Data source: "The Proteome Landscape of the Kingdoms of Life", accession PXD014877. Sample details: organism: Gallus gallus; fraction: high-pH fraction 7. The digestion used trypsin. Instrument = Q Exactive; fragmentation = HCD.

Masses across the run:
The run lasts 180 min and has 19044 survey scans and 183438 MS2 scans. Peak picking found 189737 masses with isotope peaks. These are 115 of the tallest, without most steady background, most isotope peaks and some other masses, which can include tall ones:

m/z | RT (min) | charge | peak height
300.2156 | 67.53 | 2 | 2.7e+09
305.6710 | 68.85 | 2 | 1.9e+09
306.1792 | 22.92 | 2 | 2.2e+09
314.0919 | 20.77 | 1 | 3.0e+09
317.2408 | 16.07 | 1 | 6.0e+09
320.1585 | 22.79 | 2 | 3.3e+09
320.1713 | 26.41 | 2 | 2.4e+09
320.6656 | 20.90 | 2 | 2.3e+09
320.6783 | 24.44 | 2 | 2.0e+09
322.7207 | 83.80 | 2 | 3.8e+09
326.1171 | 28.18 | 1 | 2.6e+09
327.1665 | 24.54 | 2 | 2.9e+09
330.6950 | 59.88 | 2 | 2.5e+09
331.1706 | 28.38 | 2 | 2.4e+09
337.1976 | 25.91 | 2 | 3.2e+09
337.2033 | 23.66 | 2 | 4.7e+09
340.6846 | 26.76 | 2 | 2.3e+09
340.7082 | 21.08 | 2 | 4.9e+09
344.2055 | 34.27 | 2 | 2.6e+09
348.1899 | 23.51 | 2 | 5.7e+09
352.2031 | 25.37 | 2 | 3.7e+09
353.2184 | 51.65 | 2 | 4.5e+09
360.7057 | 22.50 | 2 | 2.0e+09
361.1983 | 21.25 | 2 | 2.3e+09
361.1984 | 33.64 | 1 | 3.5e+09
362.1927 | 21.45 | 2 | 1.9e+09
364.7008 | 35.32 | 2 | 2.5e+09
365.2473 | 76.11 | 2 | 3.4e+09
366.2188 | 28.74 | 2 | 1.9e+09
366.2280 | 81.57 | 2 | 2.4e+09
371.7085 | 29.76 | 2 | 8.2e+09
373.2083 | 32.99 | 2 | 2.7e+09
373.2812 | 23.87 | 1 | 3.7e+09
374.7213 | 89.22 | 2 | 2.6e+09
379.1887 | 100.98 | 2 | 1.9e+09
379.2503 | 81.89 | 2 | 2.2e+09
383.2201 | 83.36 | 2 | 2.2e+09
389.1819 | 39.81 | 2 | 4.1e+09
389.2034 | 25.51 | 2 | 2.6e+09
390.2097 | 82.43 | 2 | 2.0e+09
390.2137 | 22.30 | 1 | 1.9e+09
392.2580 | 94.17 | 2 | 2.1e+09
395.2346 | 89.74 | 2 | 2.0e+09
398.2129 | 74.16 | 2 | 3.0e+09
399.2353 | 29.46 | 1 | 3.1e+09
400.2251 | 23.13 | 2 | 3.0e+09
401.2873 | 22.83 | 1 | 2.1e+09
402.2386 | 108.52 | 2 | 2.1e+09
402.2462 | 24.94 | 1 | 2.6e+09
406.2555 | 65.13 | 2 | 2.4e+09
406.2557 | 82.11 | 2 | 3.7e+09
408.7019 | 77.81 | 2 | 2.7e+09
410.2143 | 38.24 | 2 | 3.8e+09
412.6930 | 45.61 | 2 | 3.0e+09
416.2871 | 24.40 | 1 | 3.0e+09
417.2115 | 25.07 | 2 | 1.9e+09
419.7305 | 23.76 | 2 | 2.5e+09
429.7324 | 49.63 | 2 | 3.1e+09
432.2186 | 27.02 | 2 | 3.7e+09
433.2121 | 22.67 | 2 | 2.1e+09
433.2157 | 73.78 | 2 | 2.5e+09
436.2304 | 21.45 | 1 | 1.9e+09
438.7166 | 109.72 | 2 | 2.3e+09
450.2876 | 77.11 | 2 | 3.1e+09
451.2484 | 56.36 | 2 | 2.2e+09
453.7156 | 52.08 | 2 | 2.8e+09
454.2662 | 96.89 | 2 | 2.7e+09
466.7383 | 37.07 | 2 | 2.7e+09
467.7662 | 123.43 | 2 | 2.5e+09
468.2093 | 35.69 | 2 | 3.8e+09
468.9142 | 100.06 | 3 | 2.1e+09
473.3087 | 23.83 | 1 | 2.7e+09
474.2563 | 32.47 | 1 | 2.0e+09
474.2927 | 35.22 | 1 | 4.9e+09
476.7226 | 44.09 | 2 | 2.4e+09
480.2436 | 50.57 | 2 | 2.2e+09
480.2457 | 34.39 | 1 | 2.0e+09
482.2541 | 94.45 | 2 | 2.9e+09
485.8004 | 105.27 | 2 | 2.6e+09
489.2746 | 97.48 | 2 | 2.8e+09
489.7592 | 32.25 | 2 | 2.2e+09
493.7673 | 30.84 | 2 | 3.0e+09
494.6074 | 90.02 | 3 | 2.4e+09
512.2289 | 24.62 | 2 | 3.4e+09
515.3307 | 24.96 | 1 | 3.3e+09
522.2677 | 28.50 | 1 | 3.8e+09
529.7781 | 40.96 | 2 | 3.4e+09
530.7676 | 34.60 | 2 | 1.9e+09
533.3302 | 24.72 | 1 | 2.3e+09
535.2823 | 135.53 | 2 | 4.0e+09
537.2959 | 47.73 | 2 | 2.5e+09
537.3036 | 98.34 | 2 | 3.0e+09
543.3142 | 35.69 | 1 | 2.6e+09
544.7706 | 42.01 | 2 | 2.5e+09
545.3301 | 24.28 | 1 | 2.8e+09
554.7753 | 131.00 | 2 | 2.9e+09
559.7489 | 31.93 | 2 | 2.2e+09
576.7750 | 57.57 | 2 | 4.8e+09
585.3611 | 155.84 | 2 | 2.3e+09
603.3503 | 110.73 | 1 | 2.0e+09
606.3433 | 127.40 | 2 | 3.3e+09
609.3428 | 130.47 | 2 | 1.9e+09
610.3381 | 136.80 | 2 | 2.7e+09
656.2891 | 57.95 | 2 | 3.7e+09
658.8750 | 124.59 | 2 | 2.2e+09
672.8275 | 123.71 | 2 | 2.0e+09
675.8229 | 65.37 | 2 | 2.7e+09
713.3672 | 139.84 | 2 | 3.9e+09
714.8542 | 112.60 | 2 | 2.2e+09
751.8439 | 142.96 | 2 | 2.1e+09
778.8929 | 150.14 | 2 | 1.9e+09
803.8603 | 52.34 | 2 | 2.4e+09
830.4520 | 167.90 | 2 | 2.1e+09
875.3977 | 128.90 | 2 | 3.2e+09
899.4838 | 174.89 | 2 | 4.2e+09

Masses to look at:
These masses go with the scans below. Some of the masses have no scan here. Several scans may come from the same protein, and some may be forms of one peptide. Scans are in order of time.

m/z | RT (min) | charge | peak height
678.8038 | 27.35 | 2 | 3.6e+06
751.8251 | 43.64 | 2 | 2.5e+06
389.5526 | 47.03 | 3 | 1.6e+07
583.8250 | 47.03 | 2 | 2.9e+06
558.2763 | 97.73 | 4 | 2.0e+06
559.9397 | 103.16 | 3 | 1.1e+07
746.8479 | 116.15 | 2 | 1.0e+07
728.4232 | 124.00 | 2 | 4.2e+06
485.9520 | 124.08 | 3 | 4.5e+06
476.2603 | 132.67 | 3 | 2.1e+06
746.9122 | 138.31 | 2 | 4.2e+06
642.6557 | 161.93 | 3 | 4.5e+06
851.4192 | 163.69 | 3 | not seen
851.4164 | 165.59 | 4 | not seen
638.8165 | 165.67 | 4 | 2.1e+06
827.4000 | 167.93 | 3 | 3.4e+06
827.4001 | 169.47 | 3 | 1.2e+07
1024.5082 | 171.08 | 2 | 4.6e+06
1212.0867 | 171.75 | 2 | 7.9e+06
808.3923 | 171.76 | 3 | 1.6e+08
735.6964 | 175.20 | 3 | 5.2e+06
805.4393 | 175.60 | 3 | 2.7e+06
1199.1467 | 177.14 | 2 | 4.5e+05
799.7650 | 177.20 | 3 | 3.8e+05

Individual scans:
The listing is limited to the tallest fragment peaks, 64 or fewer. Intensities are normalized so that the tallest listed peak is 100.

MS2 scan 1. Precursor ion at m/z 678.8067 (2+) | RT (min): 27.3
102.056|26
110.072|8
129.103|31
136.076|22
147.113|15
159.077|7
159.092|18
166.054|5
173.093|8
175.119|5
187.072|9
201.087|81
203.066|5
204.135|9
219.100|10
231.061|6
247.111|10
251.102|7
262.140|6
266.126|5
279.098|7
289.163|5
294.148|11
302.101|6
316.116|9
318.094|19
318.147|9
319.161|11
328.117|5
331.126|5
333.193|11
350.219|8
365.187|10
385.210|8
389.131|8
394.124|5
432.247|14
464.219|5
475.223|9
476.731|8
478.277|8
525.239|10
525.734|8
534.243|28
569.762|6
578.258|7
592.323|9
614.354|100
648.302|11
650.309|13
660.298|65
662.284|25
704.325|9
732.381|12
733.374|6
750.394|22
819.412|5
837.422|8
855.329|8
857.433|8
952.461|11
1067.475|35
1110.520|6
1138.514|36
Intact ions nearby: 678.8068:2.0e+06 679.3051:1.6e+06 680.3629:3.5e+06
Marked peaks: [(102.056, "imm(E)"), (110.072, "imm(H)"), (201.087, "y2-H2O"), (219.100, "y2"), (302.101, "int(DDA)"), (316.116, "int(DAE)"), (318.094, "int(SDD)"), (350.219, "b3"), (389.131, "int(ASDD)"), (476.731, "b9++"), (478.277, "b4"), (525.239, "b10-H2O++"), (525.734, "b10-NH3++"), (534.243, "b10++"), (569.762, "b11++"), (592.323, "b5"), (732.381, "b7-H2O"), (733.374, "b7-NH3"), (750.394, "b7"), (819.412, "b8-H2O"), (837.422, "b8"), (952.461, "b9"), (1067.475, "b10"), (1110.520, "a11"), (1138.514, "b11")]
Top candidate: LVHQNSASDDAEA
ID confidence: 99%
Protein: Cullin-1 (CUL1, Q13616, Homo sapiens)

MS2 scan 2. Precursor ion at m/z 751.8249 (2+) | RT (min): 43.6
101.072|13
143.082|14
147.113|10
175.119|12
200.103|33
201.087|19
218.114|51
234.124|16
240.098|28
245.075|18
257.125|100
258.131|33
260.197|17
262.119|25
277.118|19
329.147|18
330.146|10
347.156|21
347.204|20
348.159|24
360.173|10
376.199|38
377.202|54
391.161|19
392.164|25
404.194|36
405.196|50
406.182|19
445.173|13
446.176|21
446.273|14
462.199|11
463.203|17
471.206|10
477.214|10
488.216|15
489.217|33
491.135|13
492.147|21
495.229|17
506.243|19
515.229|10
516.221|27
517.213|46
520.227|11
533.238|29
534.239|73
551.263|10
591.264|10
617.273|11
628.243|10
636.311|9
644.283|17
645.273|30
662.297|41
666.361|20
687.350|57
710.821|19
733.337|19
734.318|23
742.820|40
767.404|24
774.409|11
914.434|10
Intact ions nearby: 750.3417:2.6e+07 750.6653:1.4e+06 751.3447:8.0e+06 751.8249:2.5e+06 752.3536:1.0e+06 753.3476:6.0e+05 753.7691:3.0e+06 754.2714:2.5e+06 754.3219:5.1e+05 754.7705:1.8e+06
Marked peaks: [(101.072, "a1"), (175.119, "y1"), (347.204, "y3"), (446.273, "y4"), (666.361, "y6"), (742.820, "precursor-H2O++"), (767.404, "y7"), (914.434, "y8")]
Top candidate: QTDDEM[+15.9949]TGYVATR
ID confidence: 90%
Protein: mitogen-activated protein kinase (MAPK11, A0A8V0XC96)

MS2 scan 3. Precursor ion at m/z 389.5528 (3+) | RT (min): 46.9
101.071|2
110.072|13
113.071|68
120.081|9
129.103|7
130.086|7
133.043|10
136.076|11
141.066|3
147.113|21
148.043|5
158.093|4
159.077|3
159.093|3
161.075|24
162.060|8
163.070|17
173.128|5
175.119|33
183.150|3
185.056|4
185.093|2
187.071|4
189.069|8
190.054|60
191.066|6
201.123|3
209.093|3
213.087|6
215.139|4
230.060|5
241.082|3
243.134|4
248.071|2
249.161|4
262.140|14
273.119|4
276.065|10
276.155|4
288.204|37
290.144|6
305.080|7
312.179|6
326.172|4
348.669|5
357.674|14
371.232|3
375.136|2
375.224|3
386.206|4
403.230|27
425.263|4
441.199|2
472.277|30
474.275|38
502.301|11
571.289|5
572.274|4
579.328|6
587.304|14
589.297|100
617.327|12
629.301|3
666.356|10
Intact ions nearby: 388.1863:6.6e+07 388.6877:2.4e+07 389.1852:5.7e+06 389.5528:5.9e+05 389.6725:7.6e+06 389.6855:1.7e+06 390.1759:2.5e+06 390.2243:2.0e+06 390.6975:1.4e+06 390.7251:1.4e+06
Marked peaks: [(110.072, "imm(H)"), (136.076, "imm(Y)"), (158.093, "y1-NH3"), (175.119, "y1"), (249.161, "a2"), (312.179, "y2"), (425.263, "y3"), (502.301, "y9++"), (572.274, "b5"), (629.301, "b6")]
Top candidate: YIHSAGIIHR
ID confidence: 65%
Other candidates: YIHSAGLIHR (20%)
Protein: mitogen-activated protein kinase (MAPK11, A0A8V0XC96) (or a close relative)

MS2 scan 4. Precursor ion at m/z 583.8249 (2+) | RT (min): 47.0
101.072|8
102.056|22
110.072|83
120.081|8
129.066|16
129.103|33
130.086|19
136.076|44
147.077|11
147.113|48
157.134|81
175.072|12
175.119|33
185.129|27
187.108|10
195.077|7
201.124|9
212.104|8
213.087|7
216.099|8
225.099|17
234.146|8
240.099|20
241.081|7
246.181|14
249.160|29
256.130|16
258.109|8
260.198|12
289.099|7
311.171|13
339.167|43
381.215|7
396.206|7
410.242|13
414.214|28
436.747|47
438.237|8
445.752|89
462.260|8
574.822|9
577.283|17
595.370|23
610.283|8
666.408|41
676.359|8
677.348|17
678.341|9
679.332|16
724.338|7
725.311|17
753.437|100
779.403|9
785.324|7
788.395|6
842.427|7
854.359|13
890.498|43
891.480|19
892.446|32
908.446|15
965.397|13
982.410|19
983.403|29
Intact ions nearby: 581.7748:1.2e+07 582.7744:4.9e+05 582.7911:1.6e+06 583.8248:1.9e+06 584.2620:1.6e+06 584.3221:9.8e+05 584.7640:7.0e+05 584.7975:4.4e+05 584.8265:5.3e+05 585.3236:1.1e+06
Marked peaks: [(101.072, "int(AG-CO)"), (110.072, "imm(H)"), (129.066, "int(AG)"), (136.076, "imm(Y)"), (175.119, "y1"), (216.099, "int(SAG)"), (225.099, "int(HS)"), (249.160, "a2"), (396.206, "b3-H2O"), (414.214, "b3"), (436.747, "y8-H2O++"), (445.752, "y8++"), (574.822, "precursor-H2O++"), (595.370, "y5"), (666.408, "y6"), (753.437, "y7"), (890.498, "y8")]
Top candidate: YIHSAGIIHR
ID confidence: 70%
Other candidates: YIHSAGLIHR (25%)
Protein: mitogen-activated protein kinase (MAPK11, A0A8V0XC96) (or a close relative)

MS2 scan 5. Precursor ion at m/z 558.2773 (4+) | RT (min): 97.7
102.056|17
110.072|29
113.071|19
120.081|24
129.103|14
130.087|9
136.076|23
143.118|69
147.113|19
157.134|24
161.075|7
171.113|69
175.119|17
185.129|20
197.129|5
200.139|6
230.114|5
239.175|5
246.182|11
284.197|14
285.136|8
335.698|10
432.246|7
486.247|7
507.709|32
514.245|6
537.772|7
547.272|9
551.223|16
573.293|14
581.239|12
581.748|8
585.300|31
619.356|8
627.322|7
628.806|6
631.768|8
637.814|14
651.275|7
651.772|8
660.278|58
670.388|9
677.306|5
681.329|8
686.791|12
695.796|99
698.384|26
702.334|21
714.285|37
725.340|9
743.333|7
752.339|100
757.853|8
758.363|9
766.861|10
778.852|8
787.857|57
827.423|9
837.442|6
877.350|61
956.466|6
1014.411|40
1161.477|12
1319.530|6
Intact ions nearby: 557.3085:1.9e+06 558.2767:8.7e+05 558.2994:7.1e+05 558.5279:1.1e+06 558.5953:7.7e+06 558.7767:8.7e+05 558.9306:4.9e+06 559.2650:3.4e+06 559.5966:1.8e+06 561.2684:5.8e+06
Marked peaks: [(102.056, "imm(E)"), (129.103, "y1-H2O"), (130.087, "y1-NH3"), (147.113, "y1"), (246.182, "y2"), (432.246, "y4"), (537.772, "y9++"), (547.272, "y5"), (573.293, "y10++"), (585.300, "b5"), (628.806, "y11-H2O++"), (637.814, "y11++"), (670.388, "a6"), (698.384, "b6"), (702.334, "y12++"), (757.853, "y13-H2O++"), (766.861, "y13++"), (827.423, "b7"), (956.466, "b8")]
Top candidate: LREEGLEEEAERLEN[+0.9840]GEVK
ID confidence: 98%
Protein: Coiled-coil domain-containing protein 174 (CCDC174, Q5ZIH9)

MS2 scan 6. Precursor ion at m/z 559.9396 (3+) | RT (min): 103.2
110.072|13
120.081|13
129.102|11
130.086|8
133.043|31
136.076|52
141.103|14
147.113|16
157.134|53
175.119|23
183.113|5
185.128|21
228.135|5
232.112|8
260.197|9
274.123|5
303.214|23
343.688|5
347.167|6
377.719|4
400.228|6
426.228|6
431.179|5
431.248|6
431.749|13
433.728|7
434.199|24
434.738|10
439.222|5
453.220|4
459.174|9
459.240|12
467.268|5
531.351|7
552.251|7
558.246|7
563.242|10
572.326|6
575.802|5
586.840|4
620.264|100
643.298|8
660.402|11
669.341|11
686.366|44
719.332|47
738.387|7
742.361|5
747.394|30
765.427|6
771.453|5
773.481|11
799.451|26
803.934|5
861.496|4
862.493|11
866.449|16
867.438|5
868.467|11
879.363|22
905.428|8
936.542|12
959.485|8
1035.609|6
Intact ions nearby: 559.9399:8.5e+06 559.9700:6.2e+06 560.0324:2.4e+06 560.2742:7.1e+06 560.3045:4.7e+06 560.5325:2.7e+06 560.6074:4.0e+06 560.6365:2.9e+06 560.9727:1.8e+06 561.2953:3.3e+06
Marked peaks: [(133.043, "imm(C(cam))"), (141.103, "b2-H2O++"), (175.119, "y1"), (228.135, "int(LN)"), (274.123, "int(LC[+57.0215])"), (343.688, "b5++"), (347.167, "y3"), (400.228, "b6++"), (431.179, "y8-H2O++"), (431.248, "a3"), (434.199, "y4"), (459.240, "b3"), (563.242, "y5"), (572.326, "b4"), (620.264, "y6"), (669.341, "b5-NH3"), (686.366, "b5"), (719.332, "y7"), (771.453, "a6"), (799.451, "b6"), (879.363, "y8"), (959.485, "b7")]
Top candidate: K[+57.0215]LC[+57.0215]LNIC[+57.0215]VGESGDR
ID confidence: 65%
Other candidates: [+57.0215]-KLC[+57.0215]LNIC[+57.0215]VGESGDR (5%)
Protein: Large ribosomal subunit protein uL5 (RPL11, P62913, Homo sapiens) (or a close relative), if the peptide is right

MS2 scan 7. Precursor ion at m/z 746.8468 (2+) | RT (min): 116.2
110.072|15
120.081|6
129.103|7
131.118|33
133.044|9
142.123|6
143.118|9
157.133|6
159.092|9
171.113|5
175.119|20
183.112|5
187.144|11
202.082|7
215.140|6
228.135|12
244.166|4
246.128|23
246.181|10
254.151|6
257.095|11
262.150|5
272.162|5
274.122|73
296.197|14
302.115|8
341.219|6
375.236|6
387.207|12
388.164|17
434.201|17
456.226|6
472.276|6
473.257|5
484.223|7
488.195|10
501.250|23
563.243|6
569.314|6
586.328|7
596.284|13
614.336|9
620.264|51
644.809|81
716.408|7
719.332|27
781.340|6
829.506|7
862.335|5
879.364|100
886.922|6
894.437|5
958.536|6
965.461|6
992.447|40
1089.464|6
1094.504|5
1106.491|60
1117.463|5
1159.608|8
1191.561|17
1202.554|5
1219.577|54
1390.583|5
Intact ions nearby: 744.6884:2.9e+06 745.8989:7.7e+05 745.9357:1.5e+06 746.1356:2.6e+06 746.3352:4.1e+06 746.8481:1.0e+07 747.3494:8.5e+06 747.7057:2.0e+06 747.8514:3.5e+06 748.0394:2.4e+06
Marked peaks: [(133.044, "imm(C(cam))"), (175.119, "y1"), (228.135, "int(LN)"), (246.128, "a2"), (274.122, "b2"), (341.219, "int(LNI)"), (387.207, "b3"), (388.164, "int(C[+57.0215]LN)"), (434.201, "y4"), (473.257, "a4"), (484.223, "b4-NH3"), (501.250, "b4"), (563.243, "y5"), (614.336, "b5"), (620.264, "y6"), (719.332, "y7"), (862.335, "y8-NH3"), (879.364, "y8"), (992.447, "y9"), (1089.464, "y10-NH3"), (1106.491, "y10"), (1202.554, "y11-NH3"), (1219.577, "y11")]
Top candidate: LC[+57.0215]LNIC[+57.0215]VGESGDR
ID confidence: 99%
Protein: Large ribosomal subunit protein uL5 (RPL11, P62913, Homo sapiens) (or a close relative)

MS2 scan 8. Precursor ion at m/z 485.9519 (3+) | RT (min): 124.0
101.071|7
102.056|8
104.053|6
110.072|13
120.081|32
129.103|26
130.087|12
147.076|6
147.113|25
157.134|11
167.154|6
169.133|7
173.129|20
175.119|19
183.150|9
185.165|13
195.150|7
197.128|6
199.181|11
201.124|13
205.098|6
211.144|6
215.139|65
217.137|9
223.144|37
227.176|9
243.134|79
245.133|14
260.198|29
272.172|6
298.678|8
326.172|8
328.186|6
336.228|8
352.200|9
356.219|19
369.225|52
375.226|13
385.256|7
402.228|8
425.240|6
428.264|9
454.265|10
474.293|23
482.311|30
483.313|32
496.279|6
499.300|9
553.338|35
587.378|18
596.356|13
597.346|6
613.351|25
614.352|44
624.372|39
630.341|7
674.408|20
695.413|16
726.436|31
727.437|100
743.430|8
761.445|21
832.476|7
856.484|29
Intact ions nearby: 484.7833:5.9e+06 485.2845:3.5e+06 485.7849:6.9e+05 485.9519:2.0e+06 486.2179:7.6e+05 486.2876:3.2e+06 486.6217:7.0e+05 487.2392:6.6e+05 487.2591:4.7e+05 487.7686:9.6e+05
Marked peaks: [(129.103, "y1-H2O"), (130.087, "y1-NH3"), (147.113, "y1"), (260.198, "y2"), (326.172, "int(PLD)"), (328.186, "int(LDV)"), (375.226, "y3"), (425.240, "int(PLDV)"), (454.265, "b4"), (474.293, "y4"), (496.279, "int(PLDVA)"), (553.338, "b5"), (587.378, "y5"), (624.372, "b6"), (674.408, "y6"), (695.413, "b7"), (743.430, "y7-H2O"), (761.445, "y7"), (832.476, "y8")]
Top candidate: KPLDVAASSLVDLK
ID confidence: 99%
Protein: Coiled-coil domain-containing protein 174 (CCDC174, Q5ZIH9)

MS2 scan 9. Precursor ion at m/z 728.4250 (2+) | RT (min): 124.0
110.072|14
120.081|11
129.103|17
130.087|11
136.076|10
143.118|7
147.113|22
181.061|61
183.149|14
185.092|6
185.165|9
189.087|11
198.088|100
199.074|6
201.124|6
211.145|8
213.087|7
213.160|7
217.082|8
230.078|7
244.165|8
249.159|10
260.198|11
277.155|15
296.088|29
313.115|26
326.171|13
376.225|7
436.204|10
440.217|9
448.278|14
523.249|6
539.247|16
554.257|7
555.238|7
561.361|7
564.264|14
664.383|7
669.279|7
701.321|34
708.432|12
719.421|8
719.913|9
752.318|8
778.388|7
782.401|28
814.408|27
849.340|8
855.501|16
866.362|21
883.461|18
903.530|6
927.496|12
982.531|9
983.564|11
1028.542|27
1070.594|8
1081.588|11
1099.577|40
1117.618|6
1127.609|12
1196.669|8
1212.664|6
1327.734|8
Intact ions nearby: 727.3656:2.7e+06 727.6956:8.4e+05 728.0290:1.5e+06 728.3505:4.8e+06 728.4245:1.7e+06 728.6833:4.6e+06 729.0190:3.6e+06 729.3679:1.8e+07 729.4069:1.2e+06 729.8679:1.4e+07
Marked peaks: [(129.103, "y1-H2O"), (130.087, "y1-NH3"), (147.113, "y1"), (260.198, "y2"), (664.383, "y13++"), (719.421, "precursor-H2O++"), (719.913, "precursor-NH3++"), (903.530, "y9"), (1117.618, "y11"), (1196.669, "b12"), (1212.664, "y12-H2O"), (1327.734, "y13")]
Top candidate: KPLDVAASSLVDLK
ID confidence: 90%
Protein: Coiled-coil domain-containing protein 174 (CCDC174, Q5ZIH9)
Probable co-eluting peptide: DTNGSQFFITTVK/2 at m/z 729.37, with b2 217.082, y4 448.278, y5 561.361, y6 708.432, y7 855.501, y8 983.564, y9 1070.594

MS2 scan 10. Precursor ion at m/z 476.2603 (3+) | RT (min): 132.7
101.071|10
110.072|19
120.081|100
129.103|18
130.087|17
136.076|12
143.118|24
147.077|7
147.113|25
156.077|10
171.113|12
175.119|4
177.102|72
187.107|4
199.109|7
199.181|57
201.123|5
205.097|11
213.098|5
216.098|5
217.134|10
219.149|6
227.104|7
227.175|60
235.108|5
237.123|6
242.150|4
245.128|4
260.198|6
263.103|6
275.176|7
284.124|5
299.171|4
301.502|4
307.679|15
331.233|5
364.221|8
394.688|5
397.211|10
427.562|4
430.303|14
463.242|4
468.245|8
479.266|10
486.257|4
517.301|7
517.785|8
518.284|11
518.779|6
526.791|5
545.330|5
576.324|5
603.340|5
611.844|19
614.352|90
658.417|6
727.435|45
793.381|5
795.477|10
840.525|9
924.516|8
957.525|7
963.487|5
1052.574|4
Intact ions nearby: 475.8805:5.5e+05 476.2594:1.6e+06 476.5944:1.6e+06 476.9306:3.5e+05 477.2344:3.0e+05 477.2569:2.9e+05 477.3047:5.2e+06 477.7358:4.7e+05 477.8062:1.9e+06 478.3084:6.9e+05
Marked peaks: [(101.071, "imm(Q)"), (110.072, "imm(H)"), (120.081, "imm(F)"), (129.103, "y1-H2O"), (130.087, "y1-NH3"), (147.113, "y1"), (177.102, "a2"), (205.097, "b2"), (260.198, "y2"), (299.171, "int(GIQ)"), (430.303, "y4"), (479.266, "int(HIDL)"), (517.785, "y9-H2O++"), (518.284, "y9-NH3++"), (526.791, "y9++"), (545.330, "y5"), (611.844, "y11++"), (658.417, "y6"), (795.477, "y7"), (924.516, "y8"), (1052.574, "y9")]
Top candidate: GFGIQEHIDLGIK
ID confidence: 99%
Protein: Large ribosomal subunit protein uL5 (RPL11, P62913, Homo sapiens) (or a close relative)

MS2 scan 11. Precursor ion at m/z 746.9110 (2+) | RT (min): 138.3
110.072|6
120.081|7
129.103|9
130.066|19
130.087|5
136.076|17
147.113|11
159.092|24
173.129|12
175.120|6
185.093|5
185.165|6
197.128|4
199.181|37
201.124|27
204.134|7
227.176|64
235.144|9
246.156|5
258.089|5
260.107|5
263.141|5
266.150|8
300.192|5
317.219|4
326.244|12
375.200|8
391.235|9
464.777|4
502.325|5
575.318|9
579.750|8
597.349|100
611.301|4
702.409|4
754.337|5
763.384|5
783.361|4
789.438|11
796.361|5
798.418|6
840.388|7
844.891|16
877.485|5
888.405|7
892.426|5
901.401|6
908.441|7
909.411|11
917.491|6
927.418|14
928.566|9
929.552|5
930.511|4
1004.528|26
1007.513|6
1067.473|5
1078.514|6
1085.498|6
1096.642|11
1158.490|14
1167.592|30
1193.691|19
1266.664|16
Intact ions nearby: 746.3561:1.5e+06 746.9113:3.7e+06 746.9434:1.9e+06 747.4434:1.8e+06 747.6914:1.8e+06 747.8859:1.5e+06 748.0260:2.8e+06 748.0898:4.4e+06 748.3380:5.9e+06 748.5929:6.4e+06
Marked peaks: [(129.103, "y1-H2O"), (130.087, "y1-NH3"), (136.076, "imm(Y)"), (147.113, "y1"), (199.181, "a2"), (227.176, "b2"), (326.244, "b3"), (502.325, "y4"), (702.409, "y6"), (789.438, "y7"), (917.491, "y8"), (1004.528, "y9"), (1167.592, "y10"), (1266.664, "y11")]
Top candidate: ILVYSQSAEELLK
ID confidence: 90%
Protein: Chromosome 3 open reading frame 38 (C3orf38, E1C7U8)

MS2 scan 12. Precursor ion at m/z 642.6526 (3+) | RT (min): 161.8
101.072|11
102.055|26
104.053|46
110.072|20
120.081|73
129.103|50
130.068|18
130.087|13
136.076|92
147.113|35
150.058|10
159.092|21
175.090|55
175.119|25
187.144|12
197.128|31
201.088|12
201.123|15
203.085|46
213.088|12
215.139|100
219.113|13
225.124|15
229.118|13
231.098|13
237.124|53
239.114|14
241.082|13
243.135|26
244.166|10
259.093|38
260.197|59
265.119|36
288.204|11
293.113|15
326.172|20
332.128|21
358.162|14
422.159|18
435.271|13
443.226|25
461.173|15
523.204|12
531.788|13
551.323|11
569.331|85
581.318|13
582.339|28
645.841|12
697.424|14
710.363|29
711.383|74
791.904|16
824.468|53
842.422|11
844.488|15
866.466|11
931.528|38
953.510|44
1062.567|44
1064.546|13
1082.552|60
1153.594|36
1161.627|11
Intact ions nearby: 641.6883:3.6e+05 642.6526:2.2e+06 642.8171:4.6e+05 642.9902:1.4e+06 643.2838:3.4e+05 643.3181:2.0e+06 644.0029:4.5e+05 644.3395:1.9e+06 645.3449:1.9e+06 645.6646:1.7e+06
Marked peaks: [(102.055, "a1"), (104.053, "imm(M)"), (120.081, "imm(F)"), (129.103, "y1-H2O"), (130.087, "y1-NH3"), (136.076, "imm(Y)"), (147.113, "y1"), (201.123, "int(EV-CO)"), (213.088, "int(PD)"), (215.139, "a2"), (225.124, "b2-H2O"), (229.118, "int(EV)"), (231.098, "int(EE-CO)"), (237.124, "int(TY-CO)"), (241.082, "int(EE-H2O)"), (243.135, "b2"), (259.093, "int(EE)"), (260.197, "y2"), (265.119, "int(TY)"), (293.113, "int(YE)"), (326.172, "b3-H2O"), (358.162, "int(EEV)"), (422.159, "int(YEE)"), (523.204, "int(TYEE)"), (531.788, "y9++"), (551.323, "y5-H2O"), (569.331, "y5"), (581.318, "y10++"), (645.841, "y11++"), (697.424, "y6"), (710.363, "y12++"), (791.904, "y13++"), (842.422, "y14++"), (844.488, "y7"), (931.528, "y8"), (1062.567, "y9"), (1161.627, "y10")]
Top candidate: ELTYEEVMSFKPPDLK
ID confidence: 90%
Protein: mitogen-activated protein kinase (MAPK11, A0A8V0XC96)
Probable co-eluting peptide: MAEEIEFFIR/2 at m/z 642.82, with y1 175.119, b2 203.085, y2 288.204, b3 332.128, y3 435.271, b4 461.173, y4 582.339, y5 711.383, y6 824.468, y7 953.510, y8 1082.552, y9 1153.594

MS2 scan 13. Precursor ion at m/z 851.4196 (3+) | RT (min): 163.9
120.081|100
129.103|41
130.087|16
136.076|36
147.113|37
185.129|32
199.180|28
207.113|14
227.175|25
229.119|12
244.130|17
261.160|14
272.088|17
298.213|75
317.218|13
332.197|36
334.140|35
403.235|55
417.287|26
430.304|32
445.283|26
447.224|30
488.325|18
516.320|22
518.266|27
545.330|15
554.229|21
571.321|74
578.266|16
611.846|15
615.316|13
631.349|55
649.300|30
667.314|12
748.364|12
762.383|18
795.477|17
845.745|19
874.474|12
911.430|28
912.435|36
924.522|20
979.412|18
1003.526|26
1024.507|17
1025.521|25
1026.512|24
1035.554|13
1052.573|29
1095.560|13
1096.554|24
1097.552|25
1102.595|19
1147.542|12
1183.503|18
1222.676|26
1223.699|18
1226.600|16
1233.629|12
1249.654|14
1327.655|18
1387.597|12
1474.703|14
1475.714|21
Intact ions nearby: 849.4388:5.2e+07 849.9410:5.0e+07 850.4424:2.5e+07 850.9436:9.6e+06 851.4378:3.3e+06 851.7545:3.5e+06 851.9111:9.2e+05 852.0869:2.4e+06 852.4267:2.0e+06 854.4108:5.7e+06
Compared with scan 10, this peptide measures about 1125.48 Da heavier. Recurring here: scan 10's y1, y4, y5, y7, y8, y9 and y11++.
Marked peaks: [(120.081, "imm(F)"), (129.103, "y1-H2O"), (130.087, "y1-NH3"), (147.113, "y1"), (244.130, "b2"), (317.218, "y3"), (430.304, "y4"), (545.330, "y5"), (611.846, "y11++"), (795.477, "y7"), (845.745, "precursor-NH3+++"), (924.522, "y8"), (979.412, "b9"), (1024.507, "y19++"), (1035.554, "y9-NH3"), (1052.573, "y9"), (1183.503, "b11"), (1222.676, "y11"), (1387.597, "b13")]
Top candidate: KN[+0.9840]NFSDTGNFGFGIQEHIDLGIK
ID confidence: 80%
Other candidates: KNN[+0.9840]FSDTGNFGFGIQEHIDLGIK (15%)
Protein: Large ribosomal subunit protein uL5 (RPL11, P62913, Homo sapiens)

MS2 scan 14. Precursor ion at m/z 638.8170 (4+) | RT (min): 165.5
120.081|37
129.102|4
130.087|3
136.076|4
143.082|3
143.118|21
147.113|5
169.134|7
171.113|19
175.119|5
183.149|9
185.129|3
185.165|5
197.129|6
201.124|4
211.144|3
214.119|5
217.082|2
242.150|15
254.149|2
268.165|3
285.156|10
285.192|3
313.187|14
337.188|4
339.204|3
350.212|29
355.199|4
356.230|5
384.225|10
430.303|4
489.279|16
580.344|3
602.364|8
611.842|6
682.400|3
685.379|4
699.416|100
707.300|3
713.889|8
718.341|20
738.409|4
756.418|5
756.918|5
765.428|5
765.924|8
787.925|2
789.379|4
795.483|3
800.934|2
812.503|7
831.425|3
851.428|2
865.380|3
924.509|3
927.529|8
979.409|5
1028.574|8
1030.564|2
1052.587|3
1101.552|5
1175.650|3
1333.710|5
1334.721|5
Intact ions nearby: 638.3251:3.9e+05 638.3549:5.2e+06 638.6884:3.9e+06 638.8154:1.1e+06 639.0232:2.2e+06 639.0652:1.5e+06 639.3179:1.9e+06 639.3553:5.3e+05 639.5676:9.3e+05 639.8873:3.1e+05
Against scan 10, the neutral mass is about 1125.48 Da heavier. Shared peaks include that scan's y1, y4, y7, y8, y9 and y11++.
Marked peaks: [(120.081, "imm(F)"), (129.102, "y1-H2O"), (130.087, "y1-NH3"), (147.113, "y1"), (430.303, "y4"), (611.842, "y11++"), (685.379, "y12++"), (707.300, "b6"), (713.889, "y13++"), (795.483, "y7"), (865.380, "b8"), (924.509, "y8"), (979.409, "b9"), (1052.587, "y9")]
Top candidate: KN[+0.9840]NFSDTGNFGFGIQEHIDLGIK
ID confidence: 50%
Other candidates: KNN[+0.9840]FSDTGNFGFGIQEHIDLGIK (40%)
Protein: Large ribosomal subunit protein uL5 (RPL11, P62913, Homo sapiens)

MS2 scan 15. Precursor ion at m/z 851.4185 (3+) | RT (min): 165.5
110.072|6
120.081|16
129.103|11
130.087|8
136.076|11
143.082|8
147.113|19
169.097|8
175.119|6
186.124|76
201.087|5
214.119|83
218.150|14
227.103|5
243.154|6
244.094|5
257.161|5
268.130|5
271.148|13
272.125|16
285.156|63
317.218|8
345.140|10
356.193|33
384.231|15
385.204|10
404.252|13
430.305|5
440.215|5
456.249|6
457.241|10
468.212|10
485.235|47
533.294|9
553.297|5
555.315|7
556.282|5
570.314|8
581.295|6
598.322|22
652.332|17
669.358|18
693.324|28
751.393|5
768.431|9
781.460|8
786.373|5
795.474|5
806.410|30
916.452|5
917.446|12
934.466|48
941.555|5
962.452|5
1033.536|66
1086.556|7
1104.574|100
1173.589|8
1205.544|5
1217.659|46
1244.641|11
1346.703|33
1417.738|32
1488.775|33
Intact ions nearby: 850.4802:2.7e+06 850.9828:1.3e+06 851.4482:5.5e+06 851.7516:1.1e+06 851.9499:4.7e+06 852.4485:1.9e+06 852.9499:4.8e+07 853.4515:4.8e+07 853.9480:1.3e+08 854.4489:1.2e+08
Marked peaks: [(110.072, "imm(H)"), (120.081, "imm(F)"), (129.103, "y1-H2O"), (130.087, "y1-NH3"), (147.113, "y1"), (227.103, "b2-NH3"), (317.218, "y3"), (430.305, "y4"), (795.474, "y7")]
Top candidate: KN[+0.9840]NFSDTGNFGFGIQEHIDLGIK
ID confidence: 40%
Other candidates: KNN[+0.9840]FSDTGNFGFGIQEHIDLGIK (5%)
Protein: Large ribosomal subunit protein uL5 (RPL11, P62913, Homo sapiens), if the peptide is right

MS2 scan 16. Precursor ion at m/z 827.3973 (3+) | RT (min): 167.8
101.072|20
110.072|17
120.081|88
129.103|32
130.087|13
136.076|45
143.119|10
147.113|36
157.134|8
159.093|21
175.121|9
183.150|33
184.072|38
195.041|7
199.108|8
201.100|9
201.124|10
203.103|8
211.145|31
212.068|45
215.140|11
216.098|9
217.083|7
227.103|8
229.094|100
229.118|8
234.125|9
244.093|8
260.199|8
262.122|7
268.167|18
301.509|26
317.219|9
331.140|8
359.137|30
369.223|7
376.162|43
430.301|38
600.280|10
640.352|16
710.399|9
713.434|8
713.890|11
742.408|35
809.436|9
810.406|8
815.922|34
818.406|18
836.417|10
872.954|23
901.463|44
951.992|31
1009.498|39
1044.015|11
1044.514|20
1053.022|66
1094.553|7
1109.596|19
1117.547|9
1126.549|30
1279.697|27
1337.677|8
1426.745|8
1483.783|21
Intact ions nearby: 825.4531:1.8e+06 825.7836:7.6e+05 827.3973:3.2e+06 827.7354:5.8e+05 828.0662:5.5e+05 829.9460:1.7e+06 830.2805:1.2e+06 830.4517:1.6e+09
Against scan 10, the neutral mass is about 1053.41 Da heavier. Shared peaks include scan 10's y1, y2 and y4.
Marked peaks: [(101.072, "imm(Q)"), (110.072, "imm(H)"), (120.081, "imm(F)"), (129.103, "y1-H2O"), (130.087, "y1-NH3"), (147.113, "y1"), (201.100, "a2"), (201.124, "int(ID-CO)"), (212.068, "b2-NH3"), (217.083, "int(DT)"), (229.094, "b2"), (229.118, "int(ID)"), (260.199, "y2"), (317.219, "y3"), (359.137, "b3-NH3"), (376.162, "b3"), (430.301, "y4"), (640.352, "y11++"), (713.890, "y12++"), (742.408, "y13++"), (815.922, "y14++"), (872.954, "y15++"), (901.463, "y16++"), (951.992, "y17++"), (1009.498, "y18++"), (1044.015, "y19-H2O++"), (1044.514, "y19-NH3++"), (1053.022, "y19++"), (1109.596, "y9"), (1117.547, "y20-H2O++"), (1126.549, "y20++"), (1279.697, "y11"), (1426.745, "y12"), (1483.783, "y13")]
Top candidate: NNFSDTGNFGFGIQEH[+57.0215]IDLGIK
ID confidence: 55%
Other candidates: NNFSDTGNFGFGIQE[+57.0215]HIDLGIK (15%); NNFSDTGNFGFGIQEHID[+57.0215]LGIK (5%)
Protein: Large ribosomal subunit protein uL5 (RPL11, P62913, Homo sapiens), if the peptide is right

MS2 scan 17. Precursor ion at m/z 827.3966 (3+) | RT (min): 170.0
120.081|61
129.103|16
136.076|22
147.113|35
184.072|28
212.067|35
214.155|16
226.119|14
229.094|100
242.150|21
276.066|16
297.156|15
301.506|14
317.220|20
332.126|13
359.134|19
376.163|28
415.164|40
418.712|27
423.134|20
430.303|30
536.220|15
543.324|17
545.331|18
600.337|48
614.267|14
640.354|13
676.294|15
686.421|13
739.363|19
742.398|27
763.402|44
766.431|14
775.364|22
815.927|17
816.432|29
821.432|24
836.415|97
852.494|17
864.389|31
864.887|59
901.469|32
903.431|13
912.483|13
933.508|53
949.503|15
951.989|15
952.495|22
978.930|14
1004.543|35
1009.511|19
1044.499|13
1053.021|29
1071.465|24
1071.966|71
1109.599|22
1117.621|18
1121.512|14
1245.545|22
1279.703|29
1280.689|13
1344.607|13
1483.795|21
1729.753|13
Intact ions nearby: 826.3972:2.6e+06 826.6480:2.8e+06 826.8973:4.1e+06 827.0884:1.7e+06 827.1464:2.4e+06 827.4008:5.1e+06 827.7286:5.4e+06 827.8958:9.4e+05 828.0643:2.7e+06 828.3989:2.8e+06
Compared with scan 10, the neutral mass is about 1053.41 Da heavier. Recurring here: that scan's y1, y4 and y5.
Marked peaks: [(120.081, "imm(F)"), (129.103, "y1-H2O"), (147.113, "y1"), (212.067, "b2-NH3"), (229.094, "b2"), (317.220, "y3"), (359.134, "b3-NH3"), (376.163, "b3"), (430.303, "y4"), (545.331, "y5"), (640.354, "y11++"), (742.398, "y13++"), (852.494, "y7"), (901.469, "y16++"), (951.989, "y17++"), (952.495, "y17++ isotope"), (1009.511, "y18++"), (1044.499, "y19-NH3++"), (1053.021, "y19++"), (1109.599, "y9"), (1279.703, "y11"), (1483.795, "y13")]
Top candidate: NNFSDTGNFGFGIQEH[+57.0215]IDLGIK
ID confidence: 70%
Protein: Large ribosomal subunit protein uL5 (RPL11, P62913, Homo sapiens), if the peptide is right

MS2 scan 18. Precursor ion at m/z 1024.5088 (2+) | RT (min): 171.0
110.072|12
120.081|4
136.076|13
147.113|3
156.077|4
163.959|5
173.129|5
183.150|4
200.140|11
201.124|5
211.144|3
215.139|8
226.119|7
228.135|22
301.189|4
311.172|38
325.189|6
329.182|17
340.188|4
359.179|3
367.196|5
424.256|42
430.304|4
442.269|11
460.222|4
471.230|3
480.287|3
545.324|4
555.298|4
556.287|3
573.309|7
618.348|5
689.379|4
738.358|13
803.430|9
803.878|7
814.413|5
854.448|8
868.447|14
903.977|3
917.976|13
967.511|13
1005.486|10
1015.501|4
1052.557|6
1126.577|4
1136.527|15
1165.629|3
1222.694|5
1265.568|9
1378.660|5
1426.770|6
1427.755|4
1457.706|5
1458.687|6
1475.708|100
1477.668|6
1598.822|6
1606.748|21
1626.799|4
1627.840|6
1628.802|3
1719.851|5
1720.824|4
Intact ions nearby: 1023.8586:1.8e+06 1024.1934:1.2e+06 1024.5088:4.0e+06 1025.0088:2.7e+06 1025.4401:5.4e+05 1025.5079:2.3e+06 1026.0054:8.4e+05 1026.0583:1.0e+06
Compared with scan 10, the neutral mass is about 621.24 Da heavier. Recurring here: scan 10's y1, y4, y5 and y9.
Marked peaks: [(110.072, "imm(H)"), (120.081, "imm(F)"), (147.113, "y1"), (430.304, "y4"), (545.324, "y5"), (1015.501, "precursor-H2O++"), (1052.557, "y9"), (1222.694, "y11"), (1426.770, "y13")]
Top candidate: SDTGNFGFGIQEHIDLGIK
ID confidence: 60%
Protein: Large ribosomal subunit protein uL5 (RPL11, P62913, Homo sapiens), if the peptide is right

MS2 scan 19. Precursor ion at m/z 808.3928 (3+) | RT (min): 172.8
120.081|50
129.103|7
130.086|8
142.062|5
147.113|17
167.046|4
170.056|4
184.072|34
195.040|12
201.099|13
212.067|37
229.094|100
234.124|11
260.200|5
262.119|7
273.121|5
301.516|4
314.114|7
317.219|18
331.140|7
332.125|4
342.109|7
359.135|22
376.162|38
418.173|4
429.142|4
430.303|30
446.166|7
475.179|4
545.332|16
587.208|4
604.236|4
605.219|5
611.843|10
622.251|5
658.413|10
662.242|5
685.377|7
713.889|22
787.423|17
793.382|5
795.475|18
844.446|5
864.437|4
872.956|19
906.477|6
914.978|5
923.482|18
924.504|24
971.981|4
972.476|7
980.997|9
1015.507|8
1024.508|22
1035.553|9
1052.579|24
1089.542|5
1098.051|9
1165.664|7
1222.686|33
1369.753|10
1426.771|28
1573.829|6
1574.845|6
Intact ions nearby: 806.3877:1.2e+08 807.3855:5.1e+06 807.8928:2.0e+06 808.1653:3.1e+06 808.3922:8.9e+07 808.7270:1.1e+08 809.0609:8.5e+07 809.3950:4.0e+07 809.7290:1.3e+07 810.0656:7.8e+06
Compared with scan 10, the neutral mass is about 996.40 Da heavier. Shared peaks include that scan's y2, y4, y5, y6, y7, y8, y9 and y11++.
Marked peaks: [(120.081, "imm(F)"), (129.103, "y1-H2O"), (130.086, "y1-NH3"), (147.113, "y1"), (201.099, "a2"), (212.067, "b2-NH3"), (229.094, "b2"), (234.124, "int(NF-CO)"), (260.200, "y2"), (262.119, "int(NF)"), (273.121, "int(TGN)"), (317.219, "y3"), (359.135, "b3-NH3"), (376.162, "b3"), (430.303, "y4"), (446.166, "b4-NH3"), (545.332, "y5"), (611.843, "y11++"), (658.413, "y6"), (662.242, "b6-NH3"), (685.377, "y12++"), (713.889, "y13++"), (787.423, "y14++"), (795.475, "y7"), (844.446, "y15++"), (864.437, "y16-NH3++"), (872.956, "y16++"), (914.978, "y17-NH3++"), (923.482, "y17++"), (924.504, "y8"), (971.981, "y18-H2O++"), (972.476, "y18-NH3++"), (980.997, "y18++"), (1015.507, "y19-H2O++"), (1024.508, "y19++"), (1035.553, "y9-NH3"), (1052.579, "y9"), (1089.542, "y20-NH3++"), (1098.051, "y20++"), (1165.664, "y10"), (1222.686, "y11"), (1369.753, "y12"), (1426.771, "y13"), (1573.829, "y14"), (1574.845, "y14 isotope")]
Top candidate: NNFSDTGNFGFGIQEHIDLGIK
ID confidence: 99%
Protein: Large ribosomal subunit protein uL5 (RPL11, P62913, Homo sapiens)

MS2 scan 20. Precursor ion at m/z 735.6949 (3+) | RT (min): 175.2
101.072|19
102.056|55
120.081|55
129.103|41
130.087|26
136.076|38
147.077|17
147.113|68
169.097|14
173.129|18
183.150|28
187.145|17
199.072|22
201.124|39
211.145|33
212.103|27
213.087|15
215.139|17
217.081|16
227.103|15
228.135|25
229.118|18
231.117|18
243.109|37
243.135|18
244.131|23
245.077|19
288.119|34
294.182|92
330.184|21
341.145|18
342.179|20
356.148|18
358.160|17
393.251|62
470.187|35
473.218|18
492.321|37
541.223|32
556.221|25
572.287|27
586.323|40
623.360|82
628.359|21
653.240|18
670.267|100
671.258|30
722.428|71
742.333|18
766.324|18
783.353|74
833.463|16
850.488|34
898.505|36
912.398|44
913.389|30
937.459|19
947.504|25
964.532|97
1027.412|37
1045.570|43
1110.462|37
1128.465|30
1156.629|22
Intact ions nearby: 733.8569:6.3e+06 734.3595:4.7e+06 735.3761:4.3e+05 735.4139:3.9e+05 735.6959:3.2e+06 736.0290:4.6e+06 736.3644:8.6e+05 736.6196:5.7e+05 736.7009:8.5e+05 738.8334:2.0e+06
Marked peaks: [(101.072, "imm(Q)"), (102.056, "imm(E)"), (120.081, "imm(F)"), (129.103, "y1-H2O"), (130.087, "y1-NH3"), (147.113, "y1"), (187.145, "int(TL-CO)"), (199.072, "int(DT-H2O)"), (212.103, "b2"), (215.139, "int(TL)"), (217.081, "int(DT)"), (227.103, "int(PE)"), (228.135, "int(LN)"), (231.117, "int(VM)"), (243.109, "int(NQ)"), (243.135, "int(EL)"), (245.077, "int(ED)"), (294.182, "y2"), (330.184, "int(VMV)"), (341.145, "b3"), (342.179, "int(NQV)"), (356.148, "int(PEE)"), (358.160, "int(LED)"), (393.251, "y3"), (470.187, "b4"), (473.218, "int(NQVM)"), (492.321, "y4"), (541.223, "b5"), (556.221, "int(PEEAE)"), (623.360, "y5"), (653.240, "b6-NH3"), (670.267, "b6"), (722.428, "y6"), (766.324, "b7-NH3"), (783.353, "b7"), (833.463, "y7-NH3"), (850.488, "y7"), (912.398, "b8"), (947.504, "y8-NH3"), (964.532, "y8"), (1027.412, "b9"), (1110.462, "b10-H2O"), (1128.465, "b10")]
Top candidate: NPEEAELEDTLNQVMVVFK
ID confidence: 95%
Protein: Cullin-1 (CUL1, Q13616, Homo sapiens)

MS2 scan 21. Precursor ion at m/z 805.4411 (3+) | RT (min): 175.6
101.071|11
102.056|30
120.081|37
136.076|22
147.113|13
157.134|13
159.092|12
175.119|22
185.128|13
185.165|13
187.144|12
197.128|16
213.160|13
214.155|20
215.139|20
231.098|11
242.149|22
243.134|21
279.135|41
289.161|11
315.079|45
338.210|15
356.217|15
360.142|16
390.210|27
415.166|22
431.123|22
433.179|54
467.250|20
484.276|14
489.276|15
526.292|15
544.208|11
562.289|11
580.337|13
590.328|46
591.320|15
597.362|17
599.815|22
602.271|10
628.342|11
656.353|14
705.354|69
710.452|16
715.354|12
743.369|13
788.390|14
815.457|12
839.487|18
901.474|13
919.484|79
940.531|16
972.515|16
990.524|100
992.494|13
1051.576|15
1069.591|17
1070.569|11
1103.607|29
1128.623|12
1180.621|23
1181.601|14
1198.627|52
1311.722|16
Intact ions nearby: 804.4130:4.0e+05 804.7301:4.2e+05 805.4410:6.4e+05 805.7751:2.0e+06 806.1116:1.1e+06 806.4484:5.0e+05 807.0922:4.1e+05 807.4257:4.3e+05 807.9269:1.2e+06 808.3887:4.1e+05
Marked peaks: [(101.071, "a1"), (102.056, "imm(E)"), (157.134, "int(LA-CO)"), (175.119, "y1"), (185.128, "int(LA)"), (187.144, "int(LT-CO)"), (197.128, "int(LT-H2O)"), (214.155, "a2"), (215.139, "int(LT)"), (231.098, "int(ET)"), (242.149, "b2"), (243.134, "int(LE)"), (289.161, "y2"), (338.210, "b3-NH3"), (356.217, "int(ILE)"), (360.142, "int(ETE)"), (390.210, "y3"), (467.250, "b4-NH3"), (484.276, "b4"), (489.276, "y4"), (580.337, "b5-NH3"), (590.328, "y5"), (597.362, "b5"), (705.354, "y6"), (710.452, "b6"), (788.390, "y7-H2O"), (839.487, "b7"), (901.474, "y8-H2O"), (919.484, "y8"), (940.531, "b8"), (972.515, "y9-H2O"), (990.524, "y9"), (1051.576, "b9-H2O"), (1069.591, "b9"), (1103.607, "y10"), (1180.621, "b10-H2O"), (1181.601, "b10-NH3"), (1198.627, "b10"), (1311.722, "b11")]
Top candidate: QILELLETEELLALTDTVTNR
ID confidence: 99%
Protein: Chromosome 3 open reading frame 38 (C3orf38, E1C7U8)

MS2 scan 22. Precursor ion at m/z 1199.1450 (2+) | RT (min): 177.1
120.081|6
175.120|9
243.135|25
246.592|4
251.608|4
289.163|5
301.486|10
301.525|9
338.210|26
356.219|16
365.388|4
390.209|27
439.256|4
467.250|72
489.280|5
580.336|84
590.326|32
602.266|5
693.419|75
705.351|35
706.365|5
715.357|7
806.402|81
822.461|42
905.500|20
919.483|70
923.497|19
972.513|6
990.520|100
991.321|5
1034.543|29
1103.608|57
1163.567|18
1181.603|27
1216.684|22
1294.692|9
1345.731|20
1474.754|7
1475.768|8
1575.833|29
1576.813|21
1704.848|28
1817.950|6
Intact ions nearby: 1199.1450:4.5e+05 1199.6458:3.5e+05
Relative to scan 21, this peptide measures about 17.03 Da lighter. Shared peaks include that scan's y2, y3, y4, y5, y6, y8, y9 and y10. Shifted by that mass: scan 21's b4 to 467.250, b5 to 580.336, b6 to 693.419, b7 to 822.461, b8 to 923.497.
Marked peaks: [(175.120, "y1"), (243.135, "int(LE)"), (289.163, "y2"), (338.210, "b3"), (356.219, "int(ILE)"), (390.209, "y3"), (439.256, "a4"), (467.250, "b4"), (489.280, "y4"), (580.336, "b5"), (590.326, "y5"), (693.419, "b6"), (705.351, "y6"), (806.402, "y7"), (822.461, "b7"), (905.500, "b8-H2O"), (919.483, "y8"), (923.497, "b8"), (972.513, "y9-H2O"), (990.520, "y9"), (1034.543, "b9-H2O"), (1103.608, "y10"), (1163.567, "b10-H2O"), (1181.603, "b10"), (1216.684, "y11"), (1294.692, "b11"), (1345.731, "y12"), (1474.754, "y13"), (1475.768, "y13 isotope"), (1575.833, "y14"), (1704.848, "y15"), (1817.950, "y16")]
Top candidate: [-17.0265]-QILELLETEELLALTDTVTNR
ID confidence: 99%
Protein: Chromosome 3 open reading frame 38 (C3orf38, E1C7U8)

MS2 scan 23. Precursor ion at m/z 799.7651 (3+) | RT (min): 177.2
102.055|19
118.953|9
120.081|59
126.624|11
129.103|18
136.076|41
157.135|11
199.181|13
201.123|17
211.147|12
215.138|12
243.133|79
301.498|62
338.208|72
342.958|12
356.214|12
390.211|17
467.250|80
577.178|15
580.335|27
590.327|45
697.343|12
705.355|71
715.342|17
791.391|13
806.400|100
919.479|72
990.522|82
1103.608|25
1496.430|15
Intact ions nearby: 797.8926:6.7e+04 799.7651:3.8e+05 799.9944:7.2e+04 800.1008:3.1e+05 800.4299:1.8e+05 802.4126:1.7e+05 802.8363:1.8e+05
The same neutral mass as scan 22, in a different charge state and at about the same time. The peaks in common include that scan's b5, y3, y5, y6, y7, y8, y9 and y10.
Marked peaks: [(102.055, "imm(E)"), (201.123, "int(TV)"), (215.138, "int(LT)"), (243.133, "int(LE)"), (338.208, "b3"), (390.211, "y3"), (467.250, "b4"), (580.335, "b5"), (590.327, "y5"), (705.355, "y6"), (806.400, "y7"), (919.479, "y8"), (990.522, "y9"), (1103.608, "y10")]
Top candidate: [-17.0265]-QILELLETEELLALTDTVTNR
ID confidence: 99%
Protein: Chromosome 3 open reading frame 38 (C3orf38, E1C7U8)

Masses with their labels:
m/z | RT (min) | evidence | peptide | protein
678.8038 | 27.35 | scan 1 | LVHQNSASDDAEA | CUL1
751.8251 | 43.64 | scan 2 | QTDDEM[+15.9949]TGYVATR | MAPK11
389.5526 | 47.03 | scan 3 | YIHSAGIIHR (I or L uncertain) | MAPK11 (or a close relative)
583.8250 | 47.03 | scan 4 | YIHSAGIIHR (I or L uncertain) | MAPK11 (or a close relative)
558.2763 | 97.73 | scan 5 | LREEGLEEEAERLEN[+0.9840]GEVK | CCDC174
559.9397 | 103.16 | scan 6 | K[+57.0215]LC[+57.0215]LNIC[+57.0215]VGESGDR (uncertain) | RPL11 (or a close relative), if the peptide is right
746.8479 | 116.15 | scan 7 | LC[+57.0215]LNIC[+57.0215]VGESGDR | RPL11 (or a close relative)
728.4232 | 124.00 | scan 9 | KPLDVAASSLVDLK | CCDC174
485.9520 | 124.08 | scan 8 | KPLDVAASSLVDLK | CCDC174
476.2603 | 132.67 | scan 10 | GFGIQEHIDLGIK | RPL11 (or a close relative)
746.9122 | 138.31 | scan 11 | ILVYSQSAEELLK | C3orf38
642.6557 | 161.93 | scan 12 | ELTYEEVMSFKPPDLK | MAPK11
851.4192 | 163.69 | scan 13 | KN[+0.9840]NFSDTGNFGFGIQEHIDLGIK (site uncertain) | RPL11
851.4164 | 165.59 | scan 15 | KN[+0.9840]NFSDTGNFGFGIQEHIDLGIK (only a guess) | RPL11, if the peptide is right
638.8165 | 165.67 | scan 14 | KN[+0.9840]NFSDTGNFGFGIQEHIDLGIK (site uncertain) | RPL11
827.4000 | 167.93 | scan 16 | NNFSDTGNFGFGIQEH[+57.0215]IDLGIK (uncertain) | RPL11, if the peptide is right
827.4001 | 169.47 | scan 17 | NNFSDTGNFGFGIQEH[+57.0215]IDLGIK (uncertain) | RPL11, if the peptide is right
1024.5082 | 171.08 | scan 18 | SDTGNFGFGIQEHIDLGIK (uncertain) | RPL11, if the peptide is right
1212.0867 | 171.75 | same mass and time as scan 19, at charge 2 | NNFSDTGNFGFGIQEHIDLGIK | RPL11
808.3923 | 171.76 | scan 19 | NNFSDTGNFGFGIQEHIDLGIK | RPL11
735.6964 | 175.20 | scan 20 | NPEEAELEDTLNQVMVVFK | CUL1
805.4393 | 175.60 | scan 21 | QILELLETEELLALTDTVTNR | C3orf38
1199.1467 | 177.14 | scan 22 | [-17.0265]-QILELLETEELLALTDTVTNR | C3orf38
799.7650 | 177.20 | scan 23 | [-17.0265]-QILELLETEELLALTDTVTNR | C3orf38

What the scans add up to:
- Scans 1 and 20: 2 peptides of Cullin-1 (CUL1, Q13616, Homo sapiens). These scans cover residues 436-454 and 474-486 of its 776 residues.
- Scans 2, 3, 4 and 12: 3 peptides of mitogen-activated protein kinase (MAPK11, A0A8V0XC96). These scans cover residues 139-148, 173-185 and 338-353 of its 361 residues. 1 of the peptides could also come from a close relative.
- Scans 5, 8 and 9: 2 peptides of Coiled-coil domain-containing protein 174 (CCDC174, Q5ZIH9). These scans cover residues 6-19 and 306-324 of its 514 residues.
- Scans 7, 10, 13, 14 and 19: 4 peptides of Large ribosomal subunit protein uL5 (RPL11, P62913, Homo sapiens). These scans cover residues 20-32 and 96-118 of its 178 residues. 2 of the peptides could also come from a close relative. Scans 6, 15, 16, 17 and 18 may belong here too.
- Scans 11, 21, 22 and 23: 2 peptides of Chromosome 3 open reading frame 38 (C3orf38, E1C7U8). These scans cover residues 16-36 and 50-62 of its 308 residues.